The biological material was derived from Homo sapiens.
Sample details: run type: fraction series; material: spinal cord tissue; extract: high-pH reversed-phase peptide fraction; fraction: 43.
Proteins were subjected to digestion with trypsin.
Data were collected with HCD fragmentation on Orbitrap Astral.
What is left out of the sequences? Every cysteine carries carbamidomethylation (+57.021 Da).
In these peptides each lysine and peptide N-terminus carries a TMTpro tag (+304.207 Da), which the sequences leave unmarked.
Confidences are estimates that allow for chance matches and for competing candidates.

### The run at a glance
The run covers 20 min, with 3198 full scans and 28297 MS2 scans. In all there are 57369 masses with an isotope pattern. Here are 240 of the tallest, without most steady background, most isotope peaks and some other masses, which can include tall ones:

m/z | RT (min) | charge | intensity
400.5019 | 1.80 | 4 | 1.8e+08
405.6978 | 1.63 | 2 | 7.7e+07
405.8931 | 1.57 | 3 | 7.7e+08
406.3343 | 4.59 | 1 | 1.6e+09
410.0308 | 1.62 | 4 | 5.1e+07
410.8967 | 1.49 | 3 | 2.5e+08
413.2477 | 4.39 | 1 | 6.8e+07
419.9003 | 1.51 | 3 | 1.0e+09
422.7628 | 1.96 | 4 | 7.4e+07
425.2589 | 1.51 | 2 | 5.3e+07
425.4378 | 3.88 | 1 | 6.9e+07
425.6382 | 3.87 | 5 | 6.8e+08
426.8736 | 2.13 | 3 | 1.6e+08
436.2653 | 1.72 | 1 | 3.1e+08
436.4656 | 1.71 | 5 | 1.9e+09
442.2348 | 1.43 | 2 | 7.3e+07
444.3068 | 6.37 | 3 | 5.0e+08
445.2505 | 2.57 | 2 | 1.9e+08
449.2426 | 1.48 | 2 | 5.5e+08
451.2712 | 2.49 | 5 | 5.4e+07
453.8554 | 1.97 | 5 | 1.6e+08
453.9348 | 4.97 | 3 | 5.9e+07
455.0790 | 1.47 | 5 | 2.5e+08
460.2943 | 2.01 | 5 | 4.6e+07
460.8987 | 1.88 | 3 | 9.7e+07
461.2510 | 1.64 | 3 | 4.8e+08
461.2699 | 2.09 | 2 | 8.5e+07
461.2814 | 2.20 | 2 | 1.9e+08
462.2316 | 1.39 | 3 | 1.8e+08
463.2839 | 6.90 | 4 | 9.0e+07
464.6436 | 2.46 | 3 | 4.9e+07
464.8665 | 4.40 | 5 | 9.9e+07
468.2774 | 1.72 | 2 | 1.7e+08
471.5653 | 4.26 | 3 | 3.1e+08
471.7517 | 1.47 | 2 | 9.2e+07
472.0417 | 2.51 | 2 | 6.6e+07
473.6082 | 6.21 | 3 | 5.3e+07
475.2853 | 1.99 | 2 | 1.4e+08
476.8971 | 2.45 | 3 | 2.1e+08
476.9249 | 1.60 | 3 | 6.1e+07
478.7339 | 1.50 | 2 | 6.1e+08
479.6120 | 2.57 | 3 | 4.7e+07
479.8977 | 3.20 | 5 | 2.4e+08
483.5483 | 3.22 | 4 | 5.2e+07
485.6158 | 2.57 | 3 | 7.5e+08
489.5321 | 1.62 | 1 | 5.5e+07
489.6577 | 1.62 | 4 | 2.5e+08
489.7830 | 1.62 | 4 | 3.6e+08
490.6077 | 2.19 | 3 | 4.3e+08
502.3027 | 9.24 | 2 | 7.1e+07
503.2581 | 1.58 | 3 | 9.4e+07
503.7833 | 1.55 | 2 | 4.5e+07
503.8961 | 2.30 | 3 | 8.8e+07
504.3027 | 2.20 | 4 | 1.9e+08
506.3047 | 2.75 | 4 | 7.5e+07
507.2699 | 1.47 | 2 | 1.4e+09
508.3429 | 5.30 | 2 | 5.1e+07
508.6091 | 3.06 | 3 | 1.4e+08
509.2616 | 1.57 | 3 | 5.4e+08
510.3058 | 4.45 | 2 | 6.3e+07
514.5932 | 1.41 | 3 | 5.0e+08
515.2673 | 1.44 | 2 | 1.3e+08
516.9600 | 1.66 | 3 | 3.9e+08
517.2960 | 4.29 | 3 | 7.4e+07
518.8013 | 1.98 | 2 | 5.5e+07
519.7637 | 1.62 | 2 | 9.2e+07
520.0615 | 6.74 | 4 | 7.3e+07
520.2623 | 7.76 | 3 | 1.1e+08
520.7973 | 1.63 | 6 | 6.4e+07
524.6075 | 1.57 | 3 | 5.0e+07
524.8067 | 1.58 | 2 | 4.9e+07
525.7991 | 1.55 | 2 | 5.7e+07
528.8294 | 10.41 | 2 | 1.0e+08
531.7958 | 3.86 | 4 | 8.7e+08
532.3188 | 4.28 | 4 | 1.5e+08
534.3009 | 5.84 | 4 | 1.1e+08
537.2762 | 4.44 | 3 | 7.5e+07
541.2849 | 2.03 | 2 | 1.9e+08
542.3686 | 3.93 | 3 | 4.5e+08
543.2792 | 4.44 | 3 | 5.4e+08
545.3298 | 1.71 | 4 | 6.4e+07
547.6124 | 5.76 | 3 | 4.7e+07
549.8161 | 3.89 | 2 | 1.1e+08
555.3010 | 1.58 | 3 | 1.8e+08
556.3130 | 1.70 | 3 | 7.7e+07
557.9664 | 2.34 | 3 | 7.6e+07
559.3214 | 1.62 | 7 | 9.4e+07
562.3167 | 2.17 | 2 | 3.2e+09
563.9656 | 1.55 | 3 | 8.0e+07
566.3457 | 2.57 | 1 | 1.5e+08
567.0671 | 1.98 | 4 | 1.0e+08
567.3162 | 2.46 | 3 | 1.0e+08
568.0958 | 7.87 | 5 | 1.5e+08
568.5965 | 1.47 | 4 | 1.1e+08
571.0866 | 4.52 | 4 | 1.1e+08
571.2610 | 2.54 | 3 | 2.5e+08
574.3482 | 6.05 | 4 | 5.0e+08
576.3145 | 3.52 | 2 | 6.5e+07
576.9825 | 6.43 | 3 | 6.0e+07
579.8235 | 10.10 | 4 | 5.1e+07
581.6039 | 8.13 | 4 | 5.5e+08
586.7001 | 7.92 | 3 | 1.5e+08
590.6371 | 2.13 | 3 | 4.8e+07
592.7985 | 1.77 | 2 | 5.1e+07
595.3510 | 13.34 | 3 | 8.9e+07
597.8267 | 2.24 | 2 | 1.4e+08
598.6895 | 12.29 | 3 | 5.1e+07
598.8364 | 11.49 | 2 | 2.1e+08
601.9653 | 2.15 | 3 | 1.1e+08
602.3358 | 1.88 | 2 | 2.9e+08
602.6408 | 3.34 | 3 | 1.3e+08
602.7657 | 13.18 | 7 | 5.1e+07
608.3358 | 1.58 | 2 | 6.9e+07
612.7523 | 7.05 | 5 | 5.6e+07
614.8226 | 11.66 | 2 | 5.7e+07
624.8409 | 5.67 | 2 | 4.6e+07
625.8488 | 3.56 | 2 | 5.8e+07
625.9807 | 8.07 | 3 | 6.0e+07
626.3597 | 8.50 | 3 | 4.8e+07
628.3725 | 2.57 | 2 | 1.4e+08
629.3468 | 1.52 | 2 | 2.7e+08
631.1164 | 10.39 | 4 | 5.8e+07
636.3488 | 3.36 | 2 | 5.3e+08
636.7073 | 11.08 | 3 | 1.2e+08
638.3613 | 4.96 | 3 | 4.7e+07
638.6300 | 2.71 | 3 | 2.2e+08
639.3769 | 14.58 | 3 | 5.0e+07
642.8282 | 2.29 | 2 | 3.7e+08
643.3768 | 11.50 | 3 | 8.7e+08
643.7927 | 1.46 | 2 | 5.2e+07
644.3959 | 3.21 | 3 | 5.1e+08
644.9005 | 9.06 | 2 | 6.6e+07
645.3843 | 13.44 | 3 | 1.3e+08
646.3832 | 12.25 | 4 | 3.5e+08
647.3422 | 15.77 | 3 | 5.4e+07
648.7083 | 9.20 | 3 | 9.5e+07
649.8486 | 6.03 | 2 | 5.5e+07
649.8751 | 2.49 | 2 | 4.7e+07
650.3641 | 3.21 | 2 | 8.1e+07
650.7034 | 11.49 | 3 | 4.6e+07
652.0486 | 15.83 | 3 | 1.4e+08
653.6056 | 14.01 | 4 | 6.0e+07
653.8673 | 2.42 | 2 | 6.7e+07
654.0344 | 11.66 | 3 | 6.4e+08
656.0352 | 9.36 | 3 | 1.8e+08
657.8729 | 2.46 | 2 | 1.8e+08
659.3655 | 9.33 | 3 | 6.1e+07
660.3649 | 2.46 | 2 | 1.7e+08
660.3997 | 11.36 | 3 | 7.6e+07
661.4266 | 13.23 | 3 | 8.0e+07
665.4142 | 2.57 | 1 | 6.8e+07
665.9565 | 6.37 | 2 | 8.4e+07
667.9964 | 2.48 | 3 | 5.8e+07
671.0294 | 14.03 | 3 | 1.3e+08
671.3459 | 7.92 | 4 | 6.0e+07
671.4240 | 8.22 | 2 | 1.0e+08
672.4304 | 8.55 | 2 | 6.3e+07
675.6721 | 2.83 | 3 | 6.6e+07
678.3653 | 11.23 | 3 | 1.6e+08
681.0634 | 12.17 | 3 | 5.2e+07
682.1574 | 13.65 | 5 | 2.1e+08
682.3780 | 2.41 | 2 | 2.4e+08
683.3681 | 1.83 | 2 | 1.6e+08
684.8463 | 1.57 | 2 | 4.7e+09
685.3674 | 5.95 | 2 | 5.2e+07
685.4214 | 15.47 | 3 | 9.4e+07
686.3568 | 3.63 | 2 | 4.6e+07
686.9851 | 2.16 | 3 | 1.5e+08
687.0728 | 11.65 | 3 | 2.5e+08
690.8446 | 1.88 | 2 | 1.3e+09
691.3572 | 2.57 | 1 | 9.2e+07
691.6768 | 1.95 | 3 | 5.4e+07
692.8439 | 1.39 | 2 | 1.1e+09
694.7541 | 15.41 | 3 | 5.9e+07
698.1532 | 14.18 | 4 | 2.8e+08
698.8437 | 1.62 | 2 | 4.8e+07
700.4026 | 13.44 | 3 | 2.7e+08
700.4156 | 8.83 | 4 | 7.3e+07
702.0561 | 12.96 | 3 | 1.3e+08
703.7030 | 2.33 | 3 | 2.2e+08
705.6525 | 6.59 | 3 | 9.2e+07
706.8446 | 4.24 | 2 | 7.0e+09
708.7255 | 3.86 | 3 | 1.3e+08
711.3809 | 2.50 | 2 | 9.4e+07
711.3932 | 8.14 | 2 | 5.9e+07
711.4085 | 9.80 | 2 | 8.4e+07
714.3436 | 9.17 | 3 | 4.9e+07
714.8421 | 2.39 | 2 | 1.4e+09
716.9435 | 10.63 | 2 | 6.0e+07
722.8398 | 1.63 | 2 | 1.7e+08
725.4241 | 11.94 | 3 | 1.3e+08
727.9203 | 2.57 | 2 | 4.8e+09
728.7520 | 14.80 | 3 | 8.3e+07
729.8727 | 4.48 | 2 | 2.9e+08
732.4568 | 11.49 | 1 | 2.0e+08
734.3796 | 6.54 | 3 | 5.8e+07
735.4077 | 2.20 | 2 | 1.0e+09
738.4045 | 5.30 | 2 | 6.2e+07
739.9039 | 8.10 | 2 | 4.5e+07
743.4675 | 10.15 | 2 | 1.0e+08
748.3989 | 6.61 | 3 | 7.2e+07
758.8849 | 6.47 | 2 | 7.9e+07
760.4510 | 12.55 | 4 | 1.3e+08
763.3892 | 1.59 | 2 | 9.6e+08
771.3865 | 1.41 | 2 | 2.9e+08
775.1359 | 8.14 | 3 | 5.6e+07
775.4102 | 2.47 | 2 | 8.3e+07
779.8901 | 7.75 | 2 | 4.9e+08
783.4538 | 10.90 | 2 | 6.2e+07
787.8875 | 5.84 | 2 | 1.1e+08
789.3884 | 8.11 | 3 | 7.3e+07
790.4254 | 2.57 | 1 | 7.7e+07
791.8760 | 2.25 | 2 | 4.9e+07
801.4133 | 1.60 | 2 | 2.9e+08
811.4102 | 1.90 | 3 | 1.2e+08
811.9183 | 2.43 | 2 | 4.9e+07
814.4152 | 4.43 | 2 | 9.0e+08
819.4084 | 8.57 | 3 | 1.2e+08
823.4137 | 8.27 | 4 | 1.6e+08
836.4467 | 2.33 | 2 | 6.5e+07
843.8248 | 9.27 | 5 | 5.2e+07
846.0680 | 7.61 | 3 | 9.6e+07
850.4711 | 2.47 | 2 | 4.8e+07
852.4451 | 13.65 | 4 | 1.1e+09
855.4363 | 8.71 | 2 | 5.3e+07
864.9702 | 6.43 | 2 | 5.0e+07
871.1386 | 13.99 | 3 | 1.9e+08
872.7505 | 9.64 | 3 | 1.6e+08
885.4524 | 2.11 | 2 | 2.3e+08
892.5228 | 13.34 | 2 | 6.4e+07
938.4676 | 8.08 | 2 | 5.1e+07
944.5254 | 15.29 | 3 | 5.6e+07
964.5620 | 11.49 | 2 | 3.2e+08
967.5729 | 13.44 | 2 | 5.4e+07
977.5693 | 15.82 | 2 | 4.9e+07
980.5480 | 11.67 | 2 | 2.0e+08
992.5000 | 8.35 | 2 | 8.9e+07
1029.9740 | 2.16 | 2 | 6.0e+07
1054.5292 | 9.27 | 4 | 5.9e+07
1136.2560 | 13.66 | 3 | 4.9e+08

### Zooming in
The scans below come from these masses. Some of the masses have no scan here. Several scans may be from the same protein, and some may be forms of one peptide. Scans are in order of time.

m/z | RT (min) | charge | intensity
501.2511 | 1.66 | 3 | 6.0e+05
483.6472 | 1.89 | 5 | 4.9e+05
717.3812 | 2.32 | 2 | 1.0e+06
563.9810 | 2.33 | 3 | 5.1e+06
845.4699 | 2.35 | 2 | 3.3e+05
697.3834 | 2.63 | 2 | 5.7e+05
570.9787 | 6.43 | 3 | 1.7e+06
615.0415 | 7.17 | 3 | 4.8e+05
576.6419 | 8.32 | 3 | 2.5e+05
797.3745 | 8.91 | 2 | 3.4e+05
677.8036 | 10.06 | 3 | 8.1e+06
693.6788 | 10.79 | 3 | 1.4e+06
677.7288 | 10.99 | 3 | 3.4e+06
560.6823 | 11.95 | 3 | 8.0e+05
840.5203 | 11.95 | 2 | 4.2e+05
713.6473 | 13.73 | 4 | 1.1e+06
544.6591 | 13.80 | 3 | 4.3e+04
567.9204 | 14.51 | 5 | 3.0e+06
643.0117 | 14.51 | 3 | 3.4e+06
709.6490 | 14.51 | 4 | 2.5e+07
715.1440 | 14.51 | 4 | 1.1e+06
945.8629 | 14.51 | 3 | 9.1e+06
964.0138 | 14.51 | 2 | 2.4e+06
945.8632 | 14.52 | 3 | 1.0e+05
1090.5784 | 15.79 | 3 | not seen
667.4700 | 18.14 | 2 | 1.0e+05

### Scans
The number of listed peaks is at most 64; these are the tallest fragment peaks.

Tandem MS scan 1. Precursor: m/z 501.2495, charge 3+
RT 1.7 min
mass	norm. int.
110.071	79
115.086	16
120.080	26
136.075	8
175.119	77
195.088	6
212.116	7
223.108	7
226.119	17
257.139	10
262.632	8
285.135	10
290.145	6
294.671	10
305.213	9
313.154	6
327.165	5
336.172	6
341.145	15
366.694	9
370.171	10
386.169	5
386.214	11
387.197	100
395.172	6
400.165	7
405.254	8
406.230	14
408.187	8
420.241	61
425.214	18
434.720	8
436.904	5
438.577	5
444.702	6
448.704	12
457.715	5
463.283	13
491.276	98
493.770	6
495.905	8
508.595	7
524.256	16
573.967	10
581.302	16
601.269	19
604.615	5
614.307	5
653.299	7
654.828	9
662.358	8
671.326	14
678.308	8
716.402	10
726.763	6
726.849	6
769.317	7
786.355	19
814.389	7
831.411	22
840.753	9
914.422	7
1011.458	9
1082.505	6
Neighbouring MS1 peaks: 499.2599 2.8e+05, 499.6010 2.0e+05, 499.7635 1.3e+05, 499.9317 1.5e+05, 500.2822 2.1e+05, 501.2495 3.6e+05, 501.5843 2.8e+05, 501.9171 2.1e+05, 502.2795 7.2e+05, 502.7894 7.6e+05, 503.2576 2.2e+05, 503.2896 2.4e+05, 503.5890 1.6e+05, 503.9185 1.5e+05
Assigned peaks: {"y1": 175.12, "y2": 290.15, "y3": 387.20, "y4": 524.26, "y4++": 262.63, "y5": 671.33, "y5++": 336.17, "y6": 786.36, "y7": 914.42, "y7++": 457.72, "y8": 1011.46, "y9": 1082.51, "b1": 420.24, "b2": 491.28, "b4": 716.40, "b5": 831.41, "y3-NH3": 370.17, "y5-H2O++": 327.17, "y6-NH3": 769.32, "y7-H2O++": 448.70, "b5-NH3": 814.39, "a2": 463.28, "int PQ": 226.12, "int FH-CO": 257.14, "int FH": 285.14, "int PQD": 341.15, "imm H": 110.07, "imm F": 120.08, "whole tag": 305.21}
Likeliest peptide: DAPQDFHPDR
Posterior probability: 0.99
Source protein: Filamin-A (FLNA, P21333)

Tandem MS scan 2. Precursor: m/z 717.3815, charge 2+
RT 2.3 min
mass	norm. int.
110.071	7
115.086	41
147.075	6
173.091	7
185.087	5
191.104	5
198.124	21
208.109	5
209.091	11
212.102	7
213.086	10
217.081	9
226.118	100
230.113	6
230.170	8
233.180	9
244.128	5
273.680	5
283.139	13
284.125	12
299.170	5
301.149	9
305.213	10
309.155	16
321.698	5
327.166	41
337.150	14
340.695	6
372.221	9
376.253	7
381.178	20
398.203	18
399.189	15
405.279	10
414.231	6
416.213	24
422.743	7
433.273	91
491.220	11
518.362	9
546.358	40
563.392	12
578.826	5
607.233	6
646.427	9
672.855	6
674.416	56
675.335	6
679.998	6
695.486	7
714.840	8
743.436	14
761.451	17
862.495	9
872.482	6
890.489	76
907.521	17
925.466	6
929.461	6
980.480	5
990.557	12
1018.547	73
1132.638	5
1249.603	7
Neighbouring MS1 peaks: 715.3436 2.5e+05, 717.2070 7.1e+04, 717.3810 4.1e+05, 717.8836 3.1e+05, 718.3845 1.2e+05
Assigned peaks: {"y2": 191.10, "y4": 416.21, "b1": 433.27, "b2": 546.36, "b3": 674.42, "b4": 761.45, "b5": 890.49, "b6": 1018.55, "y2-H2O": 173.09, "y3-H2O": 301.15, "y4-H2O": 398.20, "y4-NH3": 399.19, "b4-H2O": 743.44, "b5-H2O": 872.48, "a1": 405.28, "a2": 518.36, "a3": 646.43, "a5": 862.50, "a6": 990.56, "int QP-CO": 198.12, "int QT-H2O": 212.10, "int SE": 217.08, "int QP": 226.12, "int QT": 230.11, "int PQT-H2O": 309.16, "int PQT": 327.17, "whole tag": 305.21}
Likeliest peptide: QLQSEQPQTA
Posterior probability: 0.99
Source protein: V-type proton ATPase subunit H (ATP6V1H, Q9UI12)

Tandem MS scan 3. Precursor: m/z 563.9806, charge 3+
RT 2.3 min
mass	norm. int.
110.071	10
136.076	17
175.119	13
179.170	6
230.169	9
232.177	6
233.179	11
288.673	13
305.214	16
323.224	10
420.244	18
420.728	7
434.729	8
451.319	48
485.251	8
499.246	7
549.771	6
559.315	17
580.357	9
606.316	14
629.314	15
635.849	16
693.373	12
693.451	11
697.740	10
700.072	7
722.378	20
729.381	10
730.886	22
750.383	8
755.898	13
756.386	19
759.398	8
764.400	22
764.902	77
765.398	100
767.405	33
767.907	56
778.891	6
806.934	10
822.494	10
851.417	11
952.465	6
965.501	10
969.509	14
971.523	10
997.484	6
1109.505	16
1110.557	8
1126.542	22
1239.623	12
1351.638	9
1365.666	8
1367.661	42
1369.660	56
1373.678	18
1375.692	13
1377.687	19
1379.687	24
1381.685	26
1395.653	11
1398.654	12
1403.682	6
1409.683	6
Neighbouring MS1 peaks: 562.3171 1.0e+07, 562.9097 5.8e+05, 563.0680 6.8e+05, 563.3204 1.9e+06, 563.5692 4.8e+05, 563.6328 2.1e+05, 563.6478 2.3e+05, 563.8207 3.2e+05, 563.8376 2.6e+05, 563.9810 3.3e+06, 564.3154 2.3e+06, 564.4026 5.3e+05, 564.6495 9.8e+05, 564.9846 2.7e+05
Assigned peaks: {"y1": 451.32, "y3": 693.45, "y4": 822.49, "y7++": 635.85, "b1": 420.24, "b2++": 288.67, "b4++": 434.73, "b5": 997.48, "b5++": 499.25, "b6": 1126.54, "b7": 1239.62, "b2-NH3": 559.32, "b3-NH3": 722.38, "b4-NH3": 851.42, "b6-NH3": 1109.51, "imm Y": 136.08, "whole tag": 305.21}
Likeliest peptide: DRYEEEIK
Posterior probability: 0.99
Source protein: Tropomyosin alpha-1 chain (TPM1, P09493)

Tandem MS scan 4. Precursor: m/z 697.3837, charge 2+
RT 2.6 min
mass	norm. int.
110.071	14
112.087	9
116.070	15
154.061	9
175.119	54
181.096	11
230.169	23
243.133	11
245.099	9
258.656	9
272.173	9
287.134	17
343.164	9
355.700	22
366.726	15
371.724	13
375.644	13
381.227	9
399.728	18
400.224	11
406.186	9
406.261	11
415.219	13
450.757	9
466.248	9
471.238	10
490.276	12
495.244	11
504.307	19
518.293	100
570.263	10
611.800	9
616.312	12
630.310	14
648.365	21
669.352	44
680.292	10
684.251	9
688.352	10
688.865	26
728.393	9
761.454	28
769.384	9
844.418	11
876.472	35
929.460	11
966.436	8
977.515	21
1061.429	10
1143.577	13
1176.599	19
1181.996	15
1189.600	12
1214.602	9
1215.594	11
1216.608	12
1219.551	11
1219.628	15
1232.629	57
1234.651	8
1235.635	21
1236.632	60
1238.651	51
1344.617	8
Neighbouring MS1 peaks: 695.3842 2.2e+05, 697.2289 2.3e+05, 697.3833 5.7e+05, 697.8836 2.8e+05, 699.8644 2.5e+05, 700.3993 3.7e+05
Assigned peaks: {"y1": 175.12, "y4": 518.29, "b1": 406.26, "b3": 648.37, "b4": 761.45, "b5": 876.47, "b6": 977.52, "b8": 1219.63, "y2-NH3": 287.13, "y3-NH3": 400.22, "y6-H2O": 728.39, "parent-NH3++": 688.87, "imm R-NH3": 112.09}
Likeliest peptide: TQNIDTLER
Posterior probability: 0.98
Source protein: NAD-dependent protein deacetylase sirtuin-2 (SIRT2, Q8IXJ6)

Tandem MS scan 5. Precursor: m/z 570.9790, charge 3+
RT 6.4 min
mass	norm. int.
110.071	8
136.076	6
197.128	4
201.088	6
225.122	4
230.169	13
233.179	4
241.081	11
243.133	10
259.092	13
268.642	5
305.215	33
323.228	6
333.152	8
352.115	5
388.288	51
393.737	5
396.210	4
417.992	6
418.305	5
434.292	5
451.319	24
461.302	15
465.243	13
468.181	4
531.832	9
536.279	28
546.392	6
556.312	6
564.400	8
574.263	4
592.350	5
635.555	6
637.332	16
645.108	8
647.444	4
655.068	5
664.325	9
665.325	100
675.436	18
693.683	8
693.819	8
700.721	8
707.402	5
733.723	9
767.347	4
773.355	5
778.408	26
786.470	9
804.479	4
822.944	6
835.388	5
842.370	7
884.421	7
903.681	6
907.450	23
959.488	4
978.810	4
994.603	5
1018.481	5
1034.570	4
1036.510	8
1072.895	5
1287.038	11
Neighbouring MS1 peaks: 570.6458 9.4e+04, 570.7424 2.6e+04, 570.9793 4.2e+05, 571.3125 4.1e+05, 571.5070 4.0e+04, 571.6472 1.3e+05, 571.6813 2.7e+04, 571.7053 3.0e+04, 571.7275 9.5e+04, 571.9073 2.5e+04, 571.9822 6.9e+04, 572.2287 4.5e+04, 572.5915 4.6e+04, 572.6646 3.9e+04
Assigned peaks: {"y1": 451.32, "y2": 564.40, "y3": 675.44, "y4": 804.48, "b1": 465.24, "b2": 536.28, "b3": 665.33, "b4": 778.41, "b5": 907.45, "y1-NH3": 434.29, "y2-H2O": 546.39, "y4-H2O": 786.47, "y4-H2O++": 393.74, "b6-H2O": 1018.48, "a3": 637.33, "int E[Dehydrated]L-CO": 197.13, "int AE": 201.09, "int E[Dehydrated]L": 225.12, "int EE[Dehydrated]": 241.08, "int EL": 243.13, "int EE": 259.09, "whole tag": 305.22}
Likeliest peptide: CAELEEE[Dehydrated]LK
Posterior probability: 0.55
Runners-up: CAELEE[Dehydrated]ELK (confidence 0.30)
These differ only in where the modification sits.
Source protein: Tropomyosin alpha-1 chain (TPM1, P09493)

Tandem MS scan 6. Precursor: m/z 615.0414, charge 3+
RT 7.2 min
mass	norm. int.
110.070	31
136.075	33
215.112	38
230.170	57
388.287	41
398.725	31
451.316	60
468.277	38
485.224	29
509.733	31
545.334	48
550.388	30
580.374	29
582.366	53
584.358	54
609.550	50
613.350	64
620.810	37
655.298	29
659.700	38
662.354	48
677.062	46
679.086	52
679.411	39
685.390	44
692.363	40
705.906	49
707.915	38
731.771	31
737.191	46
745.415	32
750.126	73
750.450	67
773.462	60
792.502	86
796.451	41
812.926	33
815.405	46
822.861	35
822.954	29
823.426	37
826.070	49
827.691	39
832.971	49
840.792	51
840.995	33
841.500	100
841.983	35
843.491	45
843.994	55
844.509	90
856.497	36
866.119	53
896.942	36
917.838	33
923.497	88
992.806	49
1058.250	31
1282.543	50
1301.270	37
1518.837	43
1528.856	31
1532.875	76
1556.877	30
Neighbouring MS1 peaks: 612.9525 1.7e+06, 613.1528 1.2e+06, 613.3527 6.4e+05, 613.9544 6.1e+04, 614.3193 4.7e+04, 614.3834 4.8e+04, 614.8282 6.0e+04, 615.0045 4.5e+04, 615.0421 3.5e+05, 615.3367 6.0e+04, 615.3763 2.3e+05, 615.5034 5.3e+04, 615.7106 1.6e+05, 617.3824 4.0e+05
Assigned peaks: {"y1": 451.32, "y2": 582.37, "y4": 792.50, "b1": 468.28, "b4": 796.45, "y9-H2O++": 679.41, "imm Y": 136.08}
Likeliest peptide: YLQSVRPLMK
Posterior probability: 0.90
Source protein: Carnitine O-palmitoyltransferase 1, liver isoform (CPT1A, P50416)

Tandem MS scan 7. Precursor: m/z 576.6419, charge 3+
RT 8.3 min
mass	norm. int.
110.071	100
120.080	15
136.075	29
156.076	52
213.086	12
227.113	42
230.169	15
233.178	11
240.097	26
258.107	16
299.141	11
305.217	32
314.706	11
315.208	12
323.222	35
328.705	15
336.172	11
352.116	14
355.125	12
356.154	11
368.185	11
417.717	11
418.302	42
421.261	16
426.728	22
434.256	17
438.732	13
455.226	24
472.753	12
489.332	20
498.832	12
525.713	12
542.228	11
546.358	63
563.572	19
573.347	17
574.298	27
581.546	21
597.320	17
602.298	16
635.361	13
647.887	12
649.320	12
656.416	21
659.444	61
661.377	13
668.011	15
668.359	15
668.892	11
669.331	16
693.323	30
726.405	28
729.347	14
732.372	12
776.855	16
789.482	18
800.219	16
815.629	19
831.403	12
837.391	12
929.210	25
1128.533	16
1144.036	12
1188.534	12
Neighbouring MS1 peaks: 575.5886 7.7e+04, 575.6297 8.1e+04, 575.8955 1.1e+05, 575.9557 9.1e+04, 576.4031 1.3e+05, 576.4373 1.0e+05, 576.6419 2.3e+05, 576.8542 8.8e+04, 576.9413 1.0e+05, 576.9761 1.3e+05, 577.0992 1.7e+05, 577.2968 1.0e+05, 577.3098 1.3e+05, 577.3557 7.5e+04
Assigned peaks: {"y1": 156.08, "y2": 227.11, "y3": 356.15, "y4": 455.23, "b1": 418.30, "b2": 489.33, "b3": 546.36, "b4": 659.44, "imm H": 110.07}
Likeliest peptide: IAGLEQEDLVEAH
Posterior probability: 0.99
Source protein: NAD-dependent protein deacetylase sirtuin-2 (SIRT2, Q8IXJ6)

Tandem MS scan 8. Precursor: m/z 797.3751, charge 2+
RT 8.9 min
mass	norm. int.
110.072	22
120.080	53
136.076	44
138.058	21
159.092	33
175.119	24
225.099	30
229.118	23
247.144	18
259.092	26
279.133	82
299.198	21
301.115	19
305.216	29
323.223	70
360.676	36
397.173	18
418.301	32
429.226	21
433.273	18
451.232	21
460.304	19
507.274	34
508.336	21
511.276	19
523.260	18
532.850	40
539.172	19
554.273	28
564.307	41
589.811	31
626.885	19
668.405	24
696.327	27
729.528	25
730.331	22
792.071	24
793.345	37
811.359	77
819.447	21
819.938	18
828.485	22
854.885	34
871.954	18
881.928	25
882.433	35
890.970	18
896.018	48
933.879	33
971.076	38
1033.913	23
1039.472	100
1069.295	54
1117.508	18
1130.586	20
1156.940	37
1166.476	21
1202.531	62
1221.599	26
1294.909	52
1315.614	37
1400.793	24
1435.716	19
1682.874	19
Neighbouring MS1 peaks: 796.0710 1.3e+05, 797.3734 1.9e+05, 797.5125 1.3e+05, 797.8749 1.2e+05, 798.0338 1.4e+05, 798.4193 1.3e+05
Assigned peaks: {"y2": 279.13, "b5": 811.36, "b7": 1039.47, "b8": 1202.53, "b9": 1315.61, "b5-H2O": 793.35, "imm Y": 136.08, "whole tag": 305.22}
Likeliest peptide: DGSCSVEYIPY
Posterior probability: 0.98
Source protein: Filamin-A (FLNA, P21333)

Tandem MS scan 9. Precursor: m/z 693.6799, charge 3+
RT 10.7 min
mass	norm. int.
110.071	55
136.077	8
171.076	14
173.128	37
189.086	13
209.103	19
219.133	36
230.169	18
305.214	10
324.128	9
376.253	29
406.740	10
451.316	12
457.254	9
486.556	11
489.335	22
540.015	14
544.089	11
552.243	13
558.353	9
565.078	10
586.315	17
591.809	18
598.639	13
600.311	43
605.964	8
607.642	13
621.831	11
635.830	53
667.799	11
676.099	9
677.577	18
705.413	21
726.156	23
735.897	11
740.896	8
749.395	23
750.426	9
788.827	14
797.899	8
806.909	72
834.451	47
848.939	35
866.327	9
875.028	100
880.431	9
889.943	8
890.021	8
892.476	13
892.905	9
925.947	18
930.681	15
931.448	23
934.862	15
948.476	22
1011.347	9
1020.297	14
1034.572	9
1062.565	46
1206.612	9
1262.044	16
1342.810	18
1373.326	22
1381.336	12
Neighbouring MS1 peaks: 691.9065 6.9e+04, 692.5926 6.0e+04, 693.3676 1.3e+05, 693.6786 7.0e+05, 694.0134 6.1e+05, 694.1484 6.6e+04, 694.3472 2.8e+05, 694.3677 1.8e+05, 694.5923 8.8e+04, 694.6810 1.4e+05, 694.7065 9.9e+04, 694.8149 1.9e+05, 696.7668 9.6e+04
Assigned peaks: {"y2": 219.13, "b1": 376.25, "b2": 489.34, "b4": 705.41, "b5": 834.45, "b7": 1062.57, "b8++": 600.31, "b9++": 635.83, "b11++": 749.40, "b12++": 806.91, "b13++": 880.43, "b3-H2O": 558.35, "b12-H2O++": 797.90, "a7": 1034.57, "int DHA": 324.13, "imm H": 110.07, "whole tag": 305.21}
Likeliest peptide: AISEELDHALNDM[Oxidation]TSI
Posterior probability: 0.99
Source protein: Tropomyosin alpha-1 chain (TPM1, P09493) (or a close relative)

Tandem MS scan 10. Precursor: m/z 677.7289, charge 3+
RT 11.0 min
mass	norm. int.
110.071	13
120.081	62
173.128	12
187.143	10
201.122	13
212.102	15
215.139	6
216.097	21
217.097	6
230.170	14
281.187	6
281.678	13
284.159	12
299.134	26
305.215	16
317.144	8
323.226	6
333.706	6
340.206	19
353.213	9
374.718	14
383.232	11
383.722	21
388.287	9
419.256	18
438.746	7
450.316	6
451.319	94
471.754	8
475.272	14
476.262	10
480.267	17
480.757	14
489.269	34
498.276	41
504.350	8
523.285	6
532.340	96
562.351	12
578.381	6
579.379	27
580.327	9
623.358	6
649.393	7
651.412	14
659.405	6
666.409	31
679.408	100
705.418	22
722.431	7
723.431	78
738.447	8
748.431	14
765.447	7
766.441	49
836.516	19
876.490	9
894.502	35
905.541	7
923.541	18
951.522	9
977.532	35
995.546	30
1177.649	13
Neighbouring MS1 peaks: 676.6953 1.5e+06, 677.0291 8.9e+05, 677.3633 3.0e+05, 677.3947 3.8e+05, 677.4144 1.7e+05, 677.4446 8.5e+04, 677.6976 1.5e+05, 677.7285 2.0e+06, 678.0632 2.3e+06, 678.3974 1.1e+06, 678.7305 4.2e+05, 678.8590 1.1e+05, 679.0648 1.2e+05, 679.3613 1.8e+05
Assigned peaks: {"y1": 451.32, "y2": 579.38, "y3": 666.41, "y3++": 333.71, "y4": 723.43, "y5": 836.52, "y6": 923.54, "b1": 419.26, "b2": 532.34, "b3": 679.41, "b4": 766.44, "b5": 894.50, "b6": 995.55, "y2-NH3": 562.35, "y2-NH3++": 281.68, "y4-H2O": 705.42, "y4-H2O++": 353.21, "y6-H2O": 905.54, "b4-H2O": 748.43, "b5-H2O": 876.49, "b6-H2O": 977.53, "b8-H2O": 1177.65, "a2": 504.35, "a3": 651.41, "a4": 738.45, "int LS-CO": 173.13, "int TL-CO": 187.14, "int LS": 201.12, "int TL": 215.14, "int SQ": 216.10, "int SQT-H2O": 299.13, "int SQT": 317.14, "imm F": 120.08, "whole tag": 305.22}
Likeliest peptide: NLFSQTLSLGSQK
Posterior probability: 0.99
Source protein: NAD-dependent protein deacetylase sirtuin-2 (SIRT2, Q8IXJ6)

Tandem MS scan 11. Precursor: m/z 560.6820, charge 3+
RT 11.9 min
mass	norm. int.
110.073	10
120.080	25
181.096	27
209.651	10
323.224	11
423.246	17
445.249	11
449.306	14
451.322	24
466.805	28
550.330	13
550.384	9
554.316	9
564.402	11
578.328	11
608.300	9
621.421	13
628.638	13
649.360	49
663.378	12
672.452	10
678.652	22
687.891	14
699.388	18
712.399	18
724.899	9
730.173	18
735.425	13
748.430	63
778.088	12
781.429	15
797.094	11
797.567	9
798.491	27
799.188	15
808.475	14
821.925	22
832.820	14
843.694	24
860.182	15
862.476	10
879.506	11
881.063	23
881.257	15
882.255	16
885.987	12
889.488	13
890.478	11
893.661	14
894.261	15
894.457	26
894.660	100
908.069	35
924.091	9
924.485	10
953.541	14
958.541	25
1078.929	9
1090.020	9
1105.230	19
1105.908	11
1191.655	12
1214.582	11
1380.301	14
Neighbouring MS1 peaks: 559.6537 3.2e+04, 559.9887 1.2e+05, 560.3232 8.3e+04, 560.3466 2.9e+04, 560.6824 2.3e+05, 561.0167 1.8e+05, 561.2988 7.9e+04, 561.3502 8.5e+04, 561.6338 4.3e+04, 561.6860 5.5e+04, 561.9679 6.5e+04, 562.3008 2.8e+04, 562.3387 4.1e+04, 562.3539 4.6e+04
Assigned peaks: {"y1": 451.32, "y2": 564.40, "y3": 621.42, "y6++": 466.81, "b2": 578.33, "b3": 649.36, "b4": 748.43, "a2": 550.33}
Likeliest peptide: SWAVPTLGLK
Posterior probability: 0.99
Source protein: Cytochrome c oxidase subunit 2 (MT-CO2, P00403)

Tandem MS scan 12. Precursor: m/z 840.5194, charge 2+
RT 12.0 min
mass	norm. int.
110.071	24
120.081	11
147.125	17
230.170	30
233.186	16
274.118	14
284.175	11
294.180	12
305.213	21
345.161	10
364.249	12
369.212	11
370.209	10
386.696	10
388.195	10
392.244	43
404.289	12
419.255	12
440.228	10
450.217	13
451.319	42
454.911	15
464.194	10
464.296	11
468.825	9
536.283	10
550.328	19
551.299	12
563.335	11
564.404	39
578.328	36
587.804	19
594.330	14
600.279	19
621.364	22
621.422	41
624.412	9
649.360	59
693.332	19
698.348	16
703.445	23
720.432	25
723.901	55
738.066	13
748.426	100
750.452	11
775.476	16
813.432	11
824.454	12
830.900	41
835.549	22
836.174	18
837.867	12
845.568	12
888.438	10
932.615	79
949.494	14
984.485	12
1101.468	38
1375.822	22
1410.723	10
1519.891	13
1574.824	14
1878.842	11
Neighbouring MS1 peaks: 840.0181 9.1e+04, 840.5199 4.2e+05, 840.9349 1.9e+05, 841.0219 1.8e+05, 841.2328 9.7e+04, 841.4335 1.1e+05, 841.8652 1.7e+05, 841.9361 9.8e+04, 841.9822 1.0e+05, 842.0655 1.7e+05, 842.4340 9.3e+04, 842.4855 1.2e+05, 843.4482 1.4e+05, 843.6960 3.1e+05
The same neutral mass as scan 11, at another charge and at about the same time. Recurring here: scan 11's b2, b3, b4, y1, y2 and y3.
Assigned peaks: {"y1": 451.32, "y2": 564.40, "y3": 621.42, "y5": 835.55, "y6": 932.62, "b1": 392.24, "b2": 578.33, "b3": 649.36, "b4": 748.43, "a1": 364.25, "a2": 550.33, "a3": 621.36, "a4": 720.43, "int AVPT": 369.21, "whole tag": 305.21}
Likeliest peptide: SWAVPTLGLK
Posterior probability: 0.99
Source protein: Cytochrome c oxidase subunit 2 (MT-CO2, P00403)

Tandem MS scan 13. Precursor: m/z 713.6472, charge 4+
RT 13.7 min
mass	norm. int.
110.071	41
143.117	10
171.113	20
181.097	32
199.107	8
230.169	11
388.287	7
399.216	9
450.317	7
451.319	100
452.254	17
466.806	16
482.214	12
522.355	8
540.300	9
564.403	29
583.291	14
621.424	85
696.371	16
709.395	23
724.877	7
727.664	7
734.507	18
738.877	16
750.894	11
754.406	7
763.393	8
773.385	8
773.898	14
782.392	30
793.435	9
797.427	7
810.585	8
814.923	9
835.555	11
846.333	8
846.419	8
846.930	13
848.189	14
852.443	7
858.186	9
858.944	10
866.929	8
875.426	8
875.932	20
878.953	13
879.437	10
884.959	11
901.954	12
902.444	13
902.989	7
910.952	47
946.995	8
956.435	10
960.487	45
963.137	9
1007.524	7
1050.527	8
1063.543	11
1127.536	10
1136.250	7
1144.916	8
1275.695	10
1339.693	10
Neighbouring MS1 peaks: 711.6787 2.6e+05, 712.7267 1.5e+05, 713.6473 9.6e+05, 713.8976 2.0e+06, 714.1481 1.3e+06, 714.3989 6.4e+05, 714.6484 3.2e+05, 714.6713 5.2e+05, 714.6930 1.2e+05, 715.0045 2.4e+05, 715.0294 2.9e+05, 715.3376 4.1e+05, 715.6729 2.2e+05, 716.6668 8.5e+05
Relative to scan 12, this peptide measures about 1171.54 Da heavier. Recurring here: scan 12's y1, y2, y3 and y5.
Assigned peaks: {"y1": 451.32, "y2": 564.40, "y3": 621.42, "y4": 734.51, "y5": 835.56, "y6++": 466.81, "b1": 452.25, "b2": 583.29, "b3": 696.37, "b4": 797.43, "b7": 1127.54, "b9": 1339.69, "b10++": 738.88, "b11++": 782.39, "b12++": 875.43, "b13++": 910.95, "b14++": 960.49, "b7-CH4SO": 1063.54, "b9-CH4SO": 1275.70, "b11-H2O++": 773.39, "b12-NH3++": 866.93, "b13-H2O++": 901.95, "b13-NH3++": 902.44, "b16-H2O++": 1050.53, "parent-NH3++++": 709.40, "int AV-CO": 143.12, "int AV": 171.11, "int PT-H2O": 181.10, "int PT": 199.11, "int HSWA": 482.21, "imm H": 110.07}
Likeliest peptide: M[Oxidation]MITSQDVLHSWAVPTLGLK
Posterior probability: 0.95
Source protein: Cytochrome c oxidase subunit 2 (MT-CO2, P00403)

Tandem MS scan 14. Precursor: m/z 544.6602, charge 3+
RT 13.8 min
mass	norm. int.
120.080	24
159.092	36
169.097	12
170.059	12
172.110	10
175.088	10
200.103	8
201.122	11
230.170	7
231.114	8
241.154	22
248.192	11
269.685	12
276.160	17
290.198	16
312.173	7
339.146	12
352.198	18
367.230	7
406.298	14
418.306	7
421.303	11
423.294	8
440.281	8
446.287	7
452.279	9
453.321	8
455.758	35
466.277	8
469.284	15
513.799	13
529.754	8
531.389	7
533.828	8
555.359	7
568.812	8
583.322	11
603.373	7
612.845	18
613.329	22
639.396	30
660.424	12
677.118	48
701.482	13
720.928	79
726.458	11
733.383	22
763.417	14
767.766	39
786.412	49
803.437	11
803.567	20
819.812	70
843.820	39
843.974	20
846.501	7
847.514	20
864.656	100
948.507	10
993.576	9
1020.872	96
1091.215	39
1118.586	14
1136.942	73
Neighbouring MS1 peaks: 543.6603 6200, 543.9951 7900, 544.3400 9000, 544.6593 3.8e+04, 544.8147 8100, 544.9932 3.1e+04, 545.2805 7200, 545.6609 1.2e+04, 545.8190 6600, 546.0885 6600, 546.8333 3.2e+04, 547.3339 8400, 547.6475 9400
Assigned peaks: {"y2++": 269.69, "y3": 639.40, "b1": 418.31, "b2": 531.39, "b3": 660.42, "b4": 846.50, "b5": 993.58, "imm F": 120.08, "imm W": 159.09}
Likeliest peptide: IIEWFTSK
Posterior probability: 0.55
Runners-up: another sequence or form (confidence 0.45)
Source protein: Ectonucleotide pyrophosphatase/phosphodiesterase family member 5 (ENPP5, Q9UJA9), if the peptide is right

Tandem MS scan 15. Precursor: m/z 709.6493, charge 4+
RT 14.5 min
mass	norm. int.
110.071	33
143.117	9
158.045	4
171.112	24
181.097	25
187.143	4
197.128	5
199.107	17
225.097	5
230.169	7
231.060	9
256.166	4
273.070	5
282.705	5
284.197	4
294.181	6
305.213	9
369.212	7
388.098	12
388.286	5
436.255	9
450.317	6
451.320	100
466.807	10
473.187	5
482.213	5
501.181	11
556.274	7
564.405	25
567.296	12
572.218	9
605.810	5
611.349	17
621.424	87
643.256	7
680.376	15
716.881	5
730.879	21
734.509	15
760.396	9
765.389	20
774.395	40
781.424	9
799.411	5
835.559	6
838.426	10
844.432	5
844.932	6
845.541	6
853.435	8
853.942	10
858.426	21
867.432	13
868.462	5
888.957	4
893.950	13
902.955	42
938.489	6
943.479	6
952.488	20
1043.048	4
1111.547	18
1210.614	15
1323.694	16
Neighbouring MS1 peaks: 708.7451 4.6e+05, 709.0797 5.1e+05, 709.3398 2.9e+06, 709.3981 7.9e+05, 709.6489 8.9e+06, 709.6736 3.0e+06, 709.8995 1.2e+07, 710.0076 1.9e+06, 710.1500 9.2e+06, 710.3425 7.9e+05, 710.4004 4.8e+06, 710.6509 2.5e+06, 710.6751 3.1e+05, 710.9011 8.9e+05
Against scan 13, this peptide measures about 15.99 Da lighter. Shared peaks include that scan's y1, y2, y3, y4, y5 and y6++. Moved by the same mass: that scan's b1 to 436.26, b2 to 567.30, b3 to 680.38, b4 to 781.42, b7 to 1111.55.
Assigned peaks: {"y1": 451.32, "y2": 564.41, "y2++": 282.71, "y3": 621.42, "y4": 734.51, "y5": 835.56, "y6++": 466.81, "b1": 436.26, "b2": 567.30, "b3": 680.38, "b4": 781.42, "b5": 868.46, "b7": 1111.55, "b8": 1210.61, "b9": 1323.69, "b10++": 730.88, "b11++": 774.40, "b12++": 867.43, "b13++": 902.96, "b14++": 952.49, "b11-H2O++": 765.39, "b12-H2O++": 858.43, "b13-H2O++": 893.95, "b14-H2O++": 943.48, "int AV-CO": 143.12, "int AV": 171.11, "int PT-H2O": 181.10, "int VP": 197.13, "int PT": 199.11, "int HS": 225.10, "int LGL": 284.20, "int AVPT": 369.21, "int HSWA": 482.21, "imm H": 110.07, "whole tag": 305.21}
Likeliest peptide: MMITSQDVLHSWAVPTLGLK
Posterior probability: 0.99
Source protein: Cytochrome c oxidase subunit 2 (MT-CO2, P00403)

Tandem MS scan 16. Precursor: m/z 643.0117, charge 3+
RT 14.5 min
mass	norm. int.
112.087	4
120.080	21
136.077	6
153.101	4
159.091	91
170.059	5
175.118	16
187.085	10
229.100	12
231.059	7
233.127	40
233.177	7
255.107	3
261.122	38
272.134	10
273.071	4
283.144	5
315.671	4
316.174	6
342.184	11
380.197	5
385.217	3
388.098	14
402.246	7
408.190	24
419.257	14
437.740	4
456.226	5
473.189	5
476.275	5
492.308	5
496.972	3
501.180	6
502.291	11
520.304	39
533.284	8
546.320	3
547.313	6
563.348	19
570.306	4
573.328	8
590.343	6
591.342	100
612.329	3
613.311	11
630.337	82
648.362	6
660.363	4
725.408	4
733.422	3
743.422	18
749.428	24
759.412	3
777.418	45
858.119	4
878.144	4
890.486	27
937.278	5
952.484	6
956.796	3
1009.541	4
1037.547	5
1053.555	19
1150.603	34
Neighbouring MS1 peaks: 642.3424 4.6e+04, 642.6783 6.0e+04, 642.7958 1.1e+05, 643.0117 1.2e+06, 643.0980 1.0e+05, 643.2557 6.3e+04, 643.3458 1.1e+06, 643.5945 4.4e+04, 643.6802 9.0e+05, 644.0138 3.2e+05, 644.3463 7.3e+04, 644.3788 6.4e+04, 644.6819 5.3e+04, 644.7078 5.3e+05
Assigned peaks: {"y1": 175.12, "y3": 402.25, "y4": 533.28, "y5": 630.34, "y5++": 315.67, "y6": 743.42, "y7": 890.49, "y8": 1053.56, "y9": 1150.60, "b1": 419.26, "b2": 520.30, "b3": 591.34, "b4": 777.42, "b6": 1037.55, "y2-NH3": 272.13, "y3-NH3": 385.22, "y5-NH3": 613.31, "b2-H2O": 502.29, "b3-H2O": 573.33, "b4-H2O": 759.41, "a2": 492.31, "a3": 563.35, "a4": 749.43, "a6": 1009.54, "int PM": 229.10, "int PY-CO": 233.13, "int PY": 261.12, "int LPM": 342.18, "int PYF": 408.19, "int TAWP": 456.23, "imm R-NH3": 112.09, "imm F": 120.08, "imm Y": 136.08, "imm W": 159.09}
Likeliest peptide: NTAWPYFLPMLNR
Posterior probability: 0.99
Source protein: V-type proton ATPase subunit H (ATP6V1H, Q9UI12)

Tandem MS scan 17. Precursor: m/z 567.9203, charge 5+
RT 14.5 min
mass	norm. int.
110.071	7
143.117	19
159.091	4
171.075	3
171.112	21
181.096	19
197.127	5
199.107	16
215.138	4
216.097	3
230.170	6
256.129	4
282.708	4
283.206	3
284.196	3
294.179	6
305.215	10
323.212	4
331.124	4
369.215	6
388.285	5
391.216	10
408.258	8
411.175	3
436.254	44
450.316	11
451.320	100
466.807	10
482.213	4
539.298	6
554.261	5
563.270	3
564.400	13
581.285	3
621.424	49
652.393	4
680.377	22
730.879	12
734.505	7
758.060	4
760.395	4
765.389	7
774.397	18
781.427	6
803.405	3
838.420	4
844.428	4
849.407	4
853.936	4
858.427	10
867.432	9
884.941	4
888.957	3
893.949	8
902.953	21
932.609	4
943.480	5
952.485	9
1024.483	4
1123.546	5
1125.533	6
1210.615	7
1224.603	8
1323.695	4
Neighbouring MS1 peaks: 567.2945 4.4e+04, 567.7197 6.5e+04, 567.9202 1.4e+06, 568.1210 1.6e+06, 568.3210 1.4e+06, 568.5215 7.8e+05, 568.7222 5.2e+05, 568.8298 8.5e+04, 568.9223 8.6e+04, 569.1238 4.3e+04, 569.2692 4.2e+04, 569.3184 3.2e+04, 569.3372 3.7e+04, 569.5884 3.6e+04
The same neutral mass as scan 15, at another charge and at about the same time. Shared peaks include that scan's b13++, b14++, y1, y2, y2++, y3, y4 and y6++.
Assigned peaks: {"y1": 451.32, "y2": 564.40, "y2++": 282.71, "y3": 621.42, "y4": 734.51, "y6": 932.61, "y6++": 466.81, "b1": 436.25, "b3": 680.38, "b4": 781.43, "b8": 1210.62, "b9": 1323.70, "b10++": 730.88, "b11++": 774.40, "b12++": 867.43, "b13++": 902.95, "b14++": 952.49, "b11-H2O++": 765.39, "b12-H2O++": 858.43, "b13-H2O++": 893.95, "b14-H2O++": 943.48, "a1": 408.26, "a2": 539.30, "int AV-CO": 143.12, "int AV": 171.11, "int PT-H2O": 181.10, "int VP": 197.13, "int PT": 199.11, "int IT": 215.14, "int SQ": 216.10, "int LGL": 284.20, "int SQD": 331.12, "int AVPT": 369.22, "int HSW": 411.18, "int HSWA": 482.21, "imm H": 110.07, "imm W": 159.09, "whole tag": 305.22}
Likeliest peptide: MMITSQDVLHSWAVPTLGLK
Posterior probability: 0.99
Source protein: Cytochrome c oxidase subunit 2 (MT-CO2, P00403)

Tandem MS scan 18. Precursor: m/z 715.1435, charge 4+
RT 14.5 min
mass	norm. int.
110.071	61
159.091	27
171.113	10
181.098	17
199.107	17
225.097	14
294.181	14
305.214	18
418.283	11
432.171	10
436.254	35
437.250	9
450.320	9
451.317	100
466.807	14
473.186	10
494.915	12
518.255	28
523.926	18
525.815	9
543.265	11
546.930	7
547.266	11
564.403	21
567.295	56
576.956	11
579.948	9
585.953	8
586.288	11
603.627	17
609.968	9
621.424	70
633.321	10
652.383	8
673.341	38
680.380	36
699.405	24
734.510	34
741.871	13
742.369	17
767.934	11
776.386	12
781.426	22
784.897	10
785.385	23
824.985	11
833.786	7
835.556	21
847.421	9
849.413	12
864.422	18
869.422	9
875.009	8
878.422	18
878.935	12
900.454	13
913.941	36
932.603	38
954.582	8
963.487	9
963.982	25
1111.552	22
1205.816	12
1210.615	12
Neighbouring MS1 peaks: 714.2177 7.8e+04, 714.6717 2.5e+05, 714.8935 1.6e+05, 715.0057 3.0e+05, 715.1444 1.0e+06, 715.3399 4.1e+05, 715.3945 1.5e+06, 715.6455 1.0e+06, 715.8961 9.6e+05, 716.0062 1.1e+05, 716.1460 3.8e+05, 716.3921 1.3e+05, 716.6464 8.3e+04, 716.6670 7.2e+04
Assigned peaks: nothing assigned
Likeliest peptide: unidentified

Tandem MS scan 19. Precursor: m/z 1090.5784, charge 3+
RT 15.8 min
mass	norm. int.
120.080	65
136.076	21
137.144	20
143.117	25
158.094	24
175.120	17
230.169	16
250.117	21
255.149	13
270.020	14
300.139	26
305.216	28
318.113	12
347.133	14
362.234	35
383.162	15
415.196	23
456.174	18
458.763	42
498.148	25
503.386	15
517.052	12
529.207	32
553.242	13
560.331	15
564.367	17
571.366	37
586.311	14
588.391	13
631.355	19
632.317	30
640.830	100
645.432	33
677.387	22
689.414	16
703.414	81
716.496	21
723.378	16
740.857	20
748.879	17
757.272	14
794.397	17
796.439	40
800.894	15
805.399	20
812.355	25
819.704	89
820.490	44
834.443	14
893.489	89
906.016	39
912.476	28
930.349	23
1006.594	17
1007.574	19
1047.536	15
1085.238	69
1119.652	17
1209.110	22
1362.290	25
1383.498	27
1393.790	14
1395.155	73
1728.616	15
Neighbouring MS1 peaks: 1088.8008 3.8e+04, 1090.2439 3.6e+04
Assigned peaks: {"y1": 175.12, "y7": 796.44, "y8": 893.49, "y9": 1006.59, "y10": 1119.65, "y10++": 560.33, "b1": 362.23, "b4": 703.41, "y1-NH3": 158.09, "y12-H2O++": 689.41, "int AMD": 318.11, "int YYAM": 529.21, "imm Y": 136.08}
Likeliest peptide: GPLMVNSNYYAMDLLYILPTHIQAAR via the M+1 peak
Posterior probability: 0.90
Source protein: Carnitine O-palmitoyltransferase 1, liver isoform (CPT1A, P50416)

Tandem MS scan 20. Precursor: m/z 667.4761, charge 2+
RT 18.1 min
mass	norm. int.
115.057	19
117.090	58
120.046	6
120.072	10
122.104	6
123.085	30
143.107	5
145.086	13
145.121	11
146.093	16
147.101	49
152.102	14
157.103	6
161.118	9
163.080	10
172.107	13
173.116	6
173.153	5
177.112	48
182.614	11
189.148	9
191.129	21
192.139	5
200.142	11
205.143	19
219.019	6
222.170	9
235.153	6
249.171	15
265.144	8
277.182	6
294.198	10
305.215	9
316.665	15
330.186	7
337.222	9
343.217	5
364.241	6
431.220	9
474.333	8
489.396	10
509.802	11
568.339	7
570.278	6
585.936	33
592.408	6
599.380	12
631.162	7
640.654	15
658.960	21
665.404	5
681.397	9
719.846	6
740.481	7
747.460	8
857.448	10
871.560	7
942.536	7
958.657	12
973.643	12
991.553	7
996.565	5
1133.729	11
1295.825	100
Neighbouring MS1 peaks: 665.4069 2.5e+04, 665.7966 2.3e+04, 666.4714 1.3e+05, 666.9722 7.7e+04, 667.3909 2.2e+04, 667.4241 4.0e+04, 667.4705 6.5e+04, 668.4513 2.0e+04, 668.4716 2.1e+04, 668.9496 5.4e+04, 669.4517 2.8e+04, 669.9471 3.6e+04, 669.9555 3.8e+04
Assigned peaks: nothing assigned
Likeliest peptide: unknown

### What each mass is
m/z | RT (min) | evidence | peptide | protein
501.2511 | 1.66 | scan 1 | DAPQDFHPDR | FLNA
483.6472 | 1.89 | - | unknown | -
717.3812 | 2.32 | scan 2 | QLQSEQPQTA | ATP6V1H
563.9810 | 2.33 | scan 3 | DRYEEEIK | TPM1
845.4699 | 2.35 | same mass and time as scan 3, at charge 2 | DRYEEEIK | TPM1
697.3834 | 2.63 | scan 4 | TQNIDTLER | SIRT2
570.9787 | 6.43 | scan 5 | CAELEEE[Dehydrated]LK (site uncertain) | TPM1
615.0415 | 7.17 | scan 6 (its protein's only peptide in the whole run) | YLQSVRPLMK | CPT1A (rests on one peptide)
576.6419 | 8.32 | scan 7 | IAGLEQEDLVEAH | SIRT2
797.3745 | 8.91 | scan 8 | DGSCSVEYIPY | FLNA
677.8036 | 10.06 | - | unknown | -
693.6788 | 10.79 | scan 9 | AISEELDHALNDM[Oxidation]TSI | TPM1 (or a close relative)
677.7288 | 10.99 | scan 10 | NLFSQTLSLGSQK | SIRT2
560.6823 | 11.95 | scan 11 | SWAVPTLGLK | MT-CO2
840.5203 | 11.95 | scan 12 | SWAVPTLGLK | MT-CO2
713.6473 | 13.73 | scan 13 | M[Oxidation]MITSQDVLHSWAVPTLGLK | MT-CO2
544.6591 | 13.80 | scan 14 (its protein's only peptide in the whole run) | IIEWFTSK (uncertain) | ENPP5, if the peptide is right (rests on one peptide)
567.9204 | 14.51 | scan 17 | MMITSQDVLHSWAVPTLGLK | MT-CO2
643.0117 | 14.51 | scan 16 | NTAWPYFLPMLNR | ATP6V1H
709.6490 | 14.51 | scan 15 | MMITSQDVLHSWAVPTLGLK | MT-CO2
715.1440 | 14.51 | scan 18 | unknown | -
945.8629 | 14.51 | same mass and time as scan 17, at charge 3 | MMITSQDVLHSWAVPTLGLK | MT-CO2
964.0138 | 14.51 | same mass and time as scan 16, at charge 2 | NTAWPYFLPMLNR | ATP6V1H
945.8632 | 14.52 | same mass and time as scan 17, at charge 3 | MMITSQDVLHSWAVPTLGLK | MT-CO2
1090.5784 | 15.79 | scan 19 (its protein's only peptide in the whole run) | GPLMVNSNYYAMDLLYILPTHIQAAR via the M+1 peak | CPT1A (rests on one peptide)
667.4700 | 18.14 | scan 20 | unknown | -

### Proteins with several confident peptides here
- Scans 1 and 8: 2 peptides of Filamin-A (FLNA, P21333). These scans cover residues 665-674 and 1407-1417 of its 2647 residues.
- Scans 2 and 16: 2 peptides of V-type proton ATPase subunit H (ATP6V1H, Q9UI12). These scans cover residues 120-132 and 470-479 of its 483 residues.
- Scans 3, 5 and 9: 3 peptides of Tropomyosin alpha-1 chain (TPM1, P09493). These scans cover residues 190-198, 219-226 and 269-284 of its 284 residues. 1 of the peptides could also come from a close relative.
- Scans 4, 7 and 10: 3 peptides of NAD-dependent protein deacetylase sirtuin-2 (SIRT2, Q8IXJ6). These scans cover residues 43-55 and 166-187 of its 389 residues.
- Scans 6 and 19: 2 peptides of Carnitine O-palmitoyltransferase 1, liver isoform (CPT1A, P50416). These scans cover residues 186-195 and 246-271 of its 773 residues.
- Scans 11, 12, 13, 15 and 17: 2 peptides of Cytochrome c oxidase subunit 2 (MT-CO2, P00403). These scans cover residues 152-171 of its 227 residues.